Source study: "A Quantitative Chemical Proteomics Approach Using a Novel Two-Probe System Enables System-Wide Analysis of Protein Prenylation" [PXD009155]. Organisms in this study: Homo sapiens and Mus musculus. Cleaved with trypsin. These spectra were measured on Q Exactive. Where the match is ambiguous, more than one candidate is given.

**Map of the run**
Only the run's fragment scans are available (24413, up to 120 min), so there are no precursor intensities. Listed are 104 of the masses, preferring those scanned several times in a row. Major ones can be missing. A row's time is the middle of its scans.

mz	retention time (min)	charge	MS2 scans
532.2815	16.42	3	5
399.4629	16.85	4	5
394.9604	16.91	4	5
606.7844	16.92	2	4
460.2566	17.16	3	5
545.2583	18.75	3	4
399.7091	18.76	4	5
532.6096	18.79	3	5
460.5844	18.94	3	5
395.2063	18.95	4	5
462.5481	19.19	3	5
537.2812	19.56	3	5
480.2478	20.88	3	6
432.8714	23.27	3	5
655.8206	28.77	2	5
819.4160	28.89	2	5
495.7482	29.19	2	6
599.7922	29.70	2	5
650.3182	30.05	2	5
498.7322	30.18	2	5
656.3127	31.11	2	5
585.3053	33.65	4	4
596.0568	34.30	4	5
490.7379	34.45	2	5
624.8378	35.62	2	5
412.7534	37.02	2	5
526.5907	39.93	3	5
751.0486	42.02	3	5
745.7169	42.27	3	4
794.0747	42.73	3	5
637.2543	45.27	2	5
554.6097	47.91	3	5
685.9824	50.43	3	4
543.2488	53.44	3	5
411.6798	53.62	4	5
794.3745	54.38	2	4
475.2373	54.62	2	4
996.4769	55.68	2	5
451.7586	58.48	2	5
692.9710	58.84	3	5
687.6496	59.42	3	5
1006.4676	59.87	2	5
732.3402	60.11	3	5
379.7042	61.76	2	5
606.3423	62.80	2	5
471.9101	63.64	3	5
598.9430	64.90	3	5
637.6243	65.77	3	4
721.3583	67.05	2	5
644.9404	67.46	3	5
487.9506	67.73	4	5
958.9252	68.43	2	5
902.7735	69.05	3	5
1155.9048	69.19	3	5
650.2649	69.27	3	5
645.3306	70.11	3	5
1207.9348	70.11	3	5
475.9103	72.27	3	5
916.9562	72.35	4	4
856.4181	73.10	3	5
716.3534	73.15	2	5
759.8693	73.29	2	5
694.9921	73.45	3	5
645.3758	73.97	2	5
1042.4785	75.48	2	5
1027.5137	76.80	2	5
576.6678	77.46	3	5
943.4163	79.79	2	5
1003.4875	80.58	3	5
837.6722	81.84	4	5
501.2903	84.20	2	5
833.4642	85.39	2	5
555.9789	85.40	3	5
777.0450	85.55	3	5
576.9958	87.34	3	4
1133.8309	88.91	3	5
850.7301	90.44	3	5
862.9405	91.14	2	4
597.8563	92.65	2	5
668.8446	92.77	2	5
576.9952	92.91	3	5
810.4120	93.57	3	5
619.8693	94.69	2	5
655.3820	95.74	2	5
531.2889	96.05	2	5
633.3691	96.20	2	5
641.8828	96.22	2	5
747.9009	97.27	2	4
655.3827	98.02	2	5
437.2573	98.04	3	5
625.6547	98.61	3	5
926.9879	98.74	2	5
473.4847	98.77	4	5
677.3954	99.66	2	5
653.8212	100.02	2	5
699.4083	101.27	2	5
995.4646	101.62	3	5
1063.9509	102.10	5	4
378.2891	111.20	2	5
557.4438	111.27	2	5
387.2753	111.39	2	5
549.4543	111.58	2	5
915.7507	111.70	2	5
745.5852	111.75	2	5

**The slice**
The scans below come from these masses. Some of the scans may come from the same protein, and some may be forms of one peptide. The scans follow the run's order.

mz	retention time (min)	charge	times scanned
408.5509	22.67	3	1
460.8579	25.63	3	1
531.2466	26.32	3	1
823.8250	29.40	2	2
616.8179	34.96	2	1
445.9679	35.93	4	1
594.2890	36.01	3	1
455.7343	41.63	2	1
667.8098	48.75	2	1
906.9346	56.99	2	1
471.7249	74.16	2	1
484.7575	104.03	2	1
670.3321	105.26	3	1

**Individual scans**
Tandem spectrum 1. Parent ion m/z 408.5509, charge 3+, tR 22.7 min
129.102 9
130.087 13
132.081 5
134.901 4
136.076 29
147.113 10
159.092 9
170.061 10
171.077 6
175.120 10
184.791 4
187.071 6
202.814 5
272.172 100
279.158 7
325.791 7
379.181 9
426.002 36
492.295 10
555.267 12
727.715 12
Peak assignments: y1 +R (175.120), y2 +P (272.172)
Top candidate: NGVPLDLQDPR (60%)
Source protein: Nephrin (NPHS1, O60500), if the peptide is right

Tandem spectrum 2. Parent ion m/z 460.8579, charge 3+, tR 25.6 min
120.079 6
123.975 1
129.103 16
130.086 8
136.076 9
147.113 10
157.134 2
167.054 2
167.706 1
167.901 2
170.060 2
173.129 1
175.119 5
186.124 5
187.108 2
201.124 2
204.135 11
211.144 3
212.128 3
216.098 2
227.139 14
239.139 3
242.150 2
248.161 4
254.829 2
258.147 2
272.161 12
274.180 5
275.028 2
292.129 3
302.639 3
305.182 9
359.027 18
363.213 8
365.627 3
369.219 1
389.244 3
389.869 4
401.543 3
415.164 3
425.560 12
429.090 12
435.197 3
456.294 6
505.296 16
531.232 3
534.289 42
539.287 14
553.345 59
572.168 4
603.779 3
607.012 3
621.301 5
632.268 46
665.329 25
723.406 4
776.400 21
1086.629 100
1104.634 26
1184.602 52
Peak assignments: none made
Top candidate: unidentified

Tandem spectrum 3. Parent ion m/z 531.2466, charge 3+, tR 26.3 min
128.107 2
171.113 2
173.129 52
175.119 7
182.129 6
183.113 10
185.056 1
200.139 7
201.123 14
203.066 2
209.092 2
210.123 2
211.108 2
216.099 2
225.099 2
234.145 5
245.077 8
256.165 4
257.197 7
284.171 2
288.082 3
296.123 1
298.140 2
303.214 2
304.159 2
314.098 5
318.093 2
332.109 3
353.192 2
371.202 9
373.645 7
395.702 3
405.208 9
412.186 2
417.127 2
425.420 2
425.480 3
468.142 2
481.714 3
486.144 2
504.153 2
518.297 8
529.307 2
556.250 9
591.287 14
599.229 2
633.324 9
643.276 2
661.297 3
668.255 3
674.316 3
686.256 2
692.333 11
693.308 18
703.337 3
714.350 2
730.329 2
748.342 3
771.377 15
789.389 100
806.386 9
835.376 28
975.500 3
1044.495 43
Peak assignments: y2 +SK (234.145), y3 +H (371.202), y5 +GY (591.287), y6 +T (692.333), y7 +P (789.389), b2 +TV (201.123), y3-H2O (353.192), y7-H2O (771.377), b2-H2O (183.113), b6-H2O (599.229), b7-H2O (686.256), a2 (173.129), internal HS (225.099), internal DE (245.077), internal GDD (288.082), internal DES-H2O (314.098), internal DES (332.109), internal GDDE (417.127), internal PTGYH (556.250)
Top candidate: TVGDDESVPTGYHSK (99%)
Source protein: X-linked retinitis pigmentosa GTPase regulator (RPGR, Q92834)

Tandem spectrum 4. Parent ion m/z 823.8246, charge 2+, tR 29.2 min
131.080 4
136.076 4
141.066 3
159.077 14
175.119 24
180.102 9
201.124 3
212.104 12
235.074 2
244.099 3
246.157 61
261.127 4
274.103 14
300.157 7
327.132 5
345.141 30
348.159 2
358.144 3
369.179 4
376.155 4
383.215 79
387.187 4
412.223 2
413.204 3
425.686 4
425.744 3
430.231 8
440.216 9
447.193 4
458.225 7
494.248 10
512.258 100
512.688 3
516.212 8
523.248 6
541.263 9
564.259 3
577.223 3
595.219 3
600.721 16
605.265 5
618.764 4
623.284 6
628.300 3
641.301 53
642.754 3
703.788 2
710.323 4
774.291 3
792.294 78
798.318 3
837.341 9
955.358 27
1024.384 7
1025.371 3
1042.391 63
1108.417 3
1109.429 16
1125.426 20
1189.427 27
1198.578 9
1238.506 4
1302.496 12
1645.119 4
Peak assignments: y1 +R (175.119), y2 +A (246.157), y3 +H (383.215), y4 +E (512.258), y5 +E (641.301), y6 +C(triox) (792.294), y7 +Y (955.358), y8 +S (1042.391), y9 +M(ox) (1189.427), y9 2+ (595.219), b2 +AS (159.077), b4 +AD (345.141), b5 +L (458.225), b6 +M(ox) (605.265), y4-H2O (494.248), y6-H2O (774.291), y8-H2O (1024.384), y8-NH3 (1025.371), y8-H2O 2+ (512.688), y9-CH4SO (1125.426), y10-CH4SO (1238.506), y10-H2O 2+ (642.754), b2-H2O (141.066), b3-H2O (212.104), b4-H2O (327.132), b5-H2O (440.216), b6-CH4SO (541.263), b8-H2O (837.341), a2 (131.080), a5 (430.231), internal M(ox)S (235.074), internal LM(ox) (261.127), internal SAD (274.103), internal ADL (300.157), internal LM(ox)S (348.159), internal DLM(ox) (376.155), internal SADL (387.187), internal ADLM(ox) (447.193), immonium Y (136.076)
Top candidate: ASADLM(ox)SYC(triox)EEHAR (90%)
Source protein: Guanine nucleotide-binding protein G(I)/G(S)/G(O) subunit gamma-12 (GNG12, Q9UBI6)

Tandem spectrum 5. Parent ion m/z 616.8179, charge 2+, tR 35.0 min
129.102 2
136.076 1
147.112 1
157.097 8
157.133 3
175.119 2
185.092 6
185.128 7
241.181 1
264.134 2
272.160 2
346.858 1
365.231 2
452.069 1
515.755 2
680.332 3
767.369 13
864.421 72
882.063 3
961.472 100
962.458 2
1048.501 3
Peak assignments: y1 +R (175.119), y5 (680.332), y6 +S (767.369), y7 +P (864.421), y8 +P (961.472), y9 +S (1048.501), b2 +IA (185.128), b3 +S (272.160), y9-H2O 2+ (515.755), a2 (157.133), internal SP-CO (157.097), internal SP (185.092), immonium Y (136.076)
Top candidate: IASPPSYENVR (99%)
Source protein: Rho-related GTP-binding protein RhoG (RHOG, P84095)

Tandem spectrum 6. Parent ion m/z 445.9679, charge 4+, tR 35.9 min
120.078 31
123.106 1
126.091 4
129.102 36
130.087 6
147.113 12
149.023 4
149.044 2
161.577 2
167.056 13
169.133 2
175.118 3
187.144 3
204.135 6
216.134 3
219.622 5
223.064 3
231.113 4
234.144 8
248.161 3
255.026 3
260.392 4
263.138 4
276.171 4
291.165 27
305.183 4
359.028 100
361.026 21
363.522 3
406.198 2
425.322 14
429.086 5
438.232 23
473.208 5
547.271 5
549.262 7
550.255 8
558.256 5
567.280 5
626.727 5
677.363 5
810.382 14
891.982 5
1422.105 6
Peak assignments: y1 +K (147.113), y2 +S (234.144), y3 +G (291.165), y4 +F (438.232), y4 2+ (219.622), y5 +E (567.280), b2 +FK (276.171), b8 2+ (473.208), b10 2+ +IG (558.256), y1-H2O (129.102), y1-NH3 (130.087), y2-H2O (216.134), y5-H2O (549.262), y5-NH3 (550.255), immonium F (120.078)
Top candidate: FKDDSNHTIGVEFGSK (99%)
Source protein: Ras-related protein Rab-4A (RAB4A, P20338)

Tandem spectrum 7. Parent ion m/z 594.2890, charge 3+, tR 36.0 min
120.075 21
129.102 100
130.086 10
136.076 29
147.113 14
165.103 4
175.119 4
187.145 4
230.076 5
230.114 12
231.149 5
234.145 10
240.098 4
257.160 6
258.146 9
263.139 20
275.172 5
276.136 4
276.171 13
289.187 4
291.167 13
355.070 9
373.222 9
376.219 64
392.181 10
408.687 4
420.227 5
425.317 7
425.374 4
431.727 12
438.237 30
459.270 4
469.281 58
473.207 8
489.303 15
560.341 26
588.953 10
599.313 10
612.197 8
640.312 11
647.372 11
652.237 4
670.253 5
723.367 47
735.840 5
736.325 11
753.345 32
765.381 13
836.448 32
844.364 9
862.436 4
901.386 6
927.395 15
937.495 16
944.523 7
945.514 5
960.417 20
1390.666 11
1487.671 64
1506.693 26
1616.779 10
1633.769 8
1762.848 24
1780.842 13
The same neutral mass as scan 6, at another charge and at about the same time. Recurring here: scan 6's b2, b8 2+, y1, y2, y3 and y4.
Peak assignments: y1 +K (147.113), y2 +S (234.145), y3 +G (291.167), y4 +F (438.237), y7 +GVE (723.367), y8 +I (836.448), y9 +T (937.495), y13 (1390.666), y14 2+ +D (753.345), y15 +K (1633.769), b2 +FK (276.171), b7 (844.364), b8 2+ +T (473.207), y1-H2O (129.102), y1-NH3 (130.086), y4-H2O (420.227), y14-H2O (1487.671), y15-NH3 (1616.779), b8-H2O (927.395), p (1780.842)
Top candidate: FKDDSNHTIGVEFGSK (99%)
Source protein: Ras-related protein Rab-4A (RAB4A, P20338)

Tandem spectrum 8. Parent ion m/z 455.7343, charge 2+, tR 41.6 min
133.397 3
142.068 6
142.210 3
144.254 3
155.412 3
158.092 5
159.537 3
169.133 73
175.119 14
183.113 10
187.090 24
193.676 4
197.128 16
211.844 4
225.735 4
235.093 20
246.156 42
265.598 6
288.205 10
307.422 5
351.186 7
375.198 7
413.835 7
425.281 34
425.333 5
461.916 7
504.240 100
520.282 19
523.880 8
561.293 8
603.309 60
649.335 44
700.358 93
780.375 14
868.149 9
Peak assignments: y1 +R (175.119), y2 +A (246.156), y3 +E (375.198), y4 +E (504.240), y5 +V (603.309), y6 +P (700.358), y1-NH3 (158.092), a2 (183.113), internal VP-CO (169.133), internal VP (197.128)
Top candidate: (pyro)-QVPVEEAR (99%)
Source protein: Ras-related protein Ral-B (RALB, P11234)

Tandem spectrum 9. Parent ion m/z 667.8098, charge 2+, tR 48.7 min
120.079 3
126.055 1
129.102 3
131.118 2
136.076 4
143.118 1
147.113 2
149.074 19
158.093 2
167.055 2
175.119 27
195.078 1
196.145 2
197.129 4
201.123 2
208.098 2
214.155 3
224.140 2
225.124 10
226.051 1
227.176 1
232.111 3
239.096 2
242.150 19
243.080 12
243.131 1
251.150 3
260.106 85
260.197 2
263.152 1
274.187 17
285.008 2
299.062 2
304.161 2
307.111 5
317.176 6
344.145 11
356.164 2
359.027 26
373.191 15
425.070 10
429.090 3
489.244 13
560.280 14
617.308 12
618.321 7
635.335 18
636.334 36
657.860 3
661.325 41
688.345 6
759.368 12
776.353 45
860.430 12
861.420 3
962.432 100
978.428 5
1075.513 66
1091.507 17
Peak assignments: y1 +R (175.119), y2 +E (304.161), y4 +GQ (489.244), y5 +A (560.280), y6 +T (661.325), y7 +D (776.353), y8 +W (962.432), b2 +LQ (242.150), b3 +M (373.191), y1-NH3 (158.093), b2-H2O (224.140), b2-NH3 (225.124), b3-NH3 (356.164), a2 (214.155), internal QM-CO (232.111), internal QM (260.106)
Top candidate: LQMWDTAGQER (99%)
Source protein: Ras-related protein Rab-26 (RAB26, Q9ULW5)

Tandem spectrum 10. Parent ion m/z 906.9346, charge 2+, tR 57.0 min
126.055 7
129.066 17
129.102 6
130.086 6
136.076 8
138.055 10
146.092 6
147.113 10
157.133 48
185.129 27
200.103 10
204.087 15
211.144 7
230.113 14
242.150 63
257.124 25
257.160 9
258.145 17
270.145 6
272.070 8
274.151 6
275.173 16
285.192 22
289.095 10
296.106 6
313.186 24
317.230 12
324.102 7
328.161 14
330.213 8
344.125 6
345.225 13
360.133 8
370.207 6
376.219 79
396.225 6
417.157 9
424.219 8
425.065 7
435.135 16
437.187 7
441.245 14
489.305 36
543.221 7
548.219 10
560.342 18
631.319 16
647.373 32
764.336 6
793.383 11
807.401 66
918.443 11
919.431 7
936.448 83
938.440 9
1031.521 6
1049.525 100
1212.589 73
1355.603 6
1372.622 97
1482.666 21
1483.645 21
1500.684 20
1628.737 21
Peak assignments: y1 +K (147.113), y2 +Q (275.173), y3 +T (376.219), y4 +L (489.305), y5 +A (560.342), y6 +S (647.373), y7 +C(cam) (807.401), y8 +E (936.448), y9 +L (1049.525), y10 +Y (1212.589), y11 +C(cam) (1372.622), y12 +Q (1500.684), y14 +GA (1628.737), b2 +AI (185.129), b3 +G (242.150), b4 +A (313.186), b5 +Q (441.245), b7 +C(cam)Y (764.336), y1-H2O (129.102), y1-NH3 (130.086), y2-H2O (257.160), y2-NH3 (258.145), y8-H2O (918.443), y9-H2O (1031.521), y11-NH3 (1355.603), y12-H2O (1482.666), y12-NH3 (1483.645), b5-NH3 (424.219), a2 (157.133), a4 (285.192), internal GA (129.066), internal AQ (200.103), internal TQ (230.113), internal GAQ (257.124), internal QC(cam) (289.095), internal C(cam)Y-CO (296.106), internal C(cam)Y (324.102), internal AQC(cam) (360.133), internal IGAQ (370.207), internal GAQC(cam) (417.157), internal C(cam)YL (437.187), immonium Y (136.076)
Top candidate: AIGAQC(cam)YLEC(cam)SALTQK (99%)
Source protein: Rho-related GTP-binding protein RhoJ (RHOJ, Q9H4E5)

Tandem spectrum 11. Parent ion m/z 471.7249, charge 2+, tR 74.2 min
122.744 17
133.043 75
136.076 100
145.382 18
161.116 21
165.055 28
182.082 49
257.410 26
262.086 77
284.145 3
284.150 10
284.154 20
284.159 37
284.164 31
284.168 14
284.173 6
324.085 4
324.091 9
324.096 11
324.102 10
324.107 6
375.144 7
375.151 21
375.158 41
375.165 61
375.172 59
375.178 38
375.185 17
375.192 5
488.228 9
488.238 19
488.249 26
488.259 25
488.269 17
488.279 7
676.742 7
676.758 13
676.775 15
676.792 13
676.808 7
Peak assignments: y1 +Y (182.082), b2 +TC(cam) (262.086), b3 +L (375.172), b4 +L (488.249), y2-H2O (324.102), immonium C(cam) (133.043), immonium Y (136.076)
Top candidate: TC(cam)LLIC(cam)Y (90%)
Source protein: Rho-related GTP-binding protein RhoG (RHOG, P84095)

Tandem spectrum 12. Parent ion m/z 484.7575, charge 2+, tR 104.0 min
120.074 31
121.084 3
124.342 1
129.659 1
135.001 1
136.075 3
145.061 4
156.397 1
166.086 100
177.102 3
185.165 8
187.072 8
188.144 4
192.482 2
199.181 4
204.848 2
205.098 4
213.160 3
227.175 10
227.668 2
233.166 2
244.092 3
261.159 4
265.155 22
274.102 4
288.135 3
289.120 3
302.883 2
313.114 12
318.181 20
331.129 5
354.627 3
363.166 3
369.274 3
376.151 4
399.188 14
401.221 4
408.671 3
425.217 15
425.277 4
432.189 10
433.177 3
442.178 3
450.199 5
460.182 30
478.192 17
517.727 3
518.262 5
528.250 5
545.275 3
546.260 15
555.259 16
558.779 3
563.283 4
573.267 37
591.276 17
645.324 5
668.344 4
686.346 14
Peak assignments: y1 +F (166.086), y2 +V (265.155), b2 +SG (145.061), b3 +E (274.102), b4 +G (331.129), b5 +F (478.192), b6 +L (591.276), b4-H2O (313.114), b5-H2O (460.182), b6-H2O (573.267), b7-H2O (686.346), a5 (450.199), a6 (563.283), internal GF-CO (177.102), internal LV-CO (185.165), internal GE (187.072), internal LL-CO (199.181), internal GF (205.098), internal LV (213.160), internal LL (227.175), internal FL-CO (233.166), internal GEG (244.092), internal FL (261.159), internal GFL (318.181)
Top candidate: SGEGFLLVF (99%)
Source protein: Ras-related protein Ral-B (RALB, P11234)

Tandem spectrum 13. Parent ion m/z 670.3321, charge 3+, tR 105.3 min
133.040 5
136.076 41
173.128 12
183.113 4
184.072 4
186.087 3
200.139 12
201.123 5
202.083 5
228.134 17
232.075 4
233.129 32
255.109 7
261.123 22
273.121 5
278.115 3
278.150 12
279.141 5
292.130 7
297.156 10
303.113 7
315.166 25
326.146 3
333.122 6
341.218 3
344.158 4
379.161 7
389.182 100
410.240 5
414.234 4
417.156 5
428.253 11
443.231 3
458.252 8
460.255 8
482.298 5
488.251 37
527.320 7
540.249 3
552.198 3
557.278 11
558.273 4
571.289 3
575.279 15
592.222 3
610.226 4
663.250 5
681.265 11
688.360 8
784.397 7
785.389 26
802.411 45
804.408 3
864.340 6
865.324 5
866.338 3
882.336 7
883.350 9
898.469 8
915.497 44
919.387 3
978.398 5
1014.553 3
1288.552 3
Peak assignments: none made
Top candidate: unidentified

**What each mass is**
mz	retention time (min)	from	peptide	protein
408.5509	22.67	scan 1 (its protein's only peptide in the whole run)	NGVPLDLQDPR (uncertain)	NPHS1, if the peptide is right (rests on one peptide)
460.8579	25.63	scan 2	unlabelled	-
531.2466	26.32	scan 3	TVGDDESVPTGYHSK	RPGR
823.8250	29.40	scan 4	ASADLM(ox)SYC(triox)EEHAR	GNG12
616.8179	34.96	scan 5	IASPPSYENVR	RHOG
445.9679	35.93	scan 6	FKDDSNHTIGVEFGSK	RAB4A
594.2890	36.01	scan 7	FKDDSNHTIGVEFGSK	RAB4A
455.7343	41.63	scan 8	(pyro)-QVPVEEAR	RALB
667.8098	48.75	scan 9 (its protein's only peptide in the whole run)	LQMWDTAGQER	RAB26 (rests on one peptide)
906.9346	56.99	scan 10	AIGAQC(cam)YLEC(cam)SALTQK	RHOJ
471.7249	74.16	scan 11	TC(cam)LLIC(cam)Y	RHOG
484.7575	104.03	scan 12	SGEGFLLVF	RALB
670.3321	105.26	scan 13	unlabelled	-

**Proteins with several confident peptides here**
- Scans 5 and 11: 2 peptides of Rho-related GTP-binding protein RhoG (RHOG, P84095). These scans cover residues 17-23 and 84-94 of its 191 residues.
- Scans 8 and 12: 2 peptides of Ras-related protein Ral-B (RALB, P11234). These scans cover residues 85-93 and 137-144 of its 206 residues.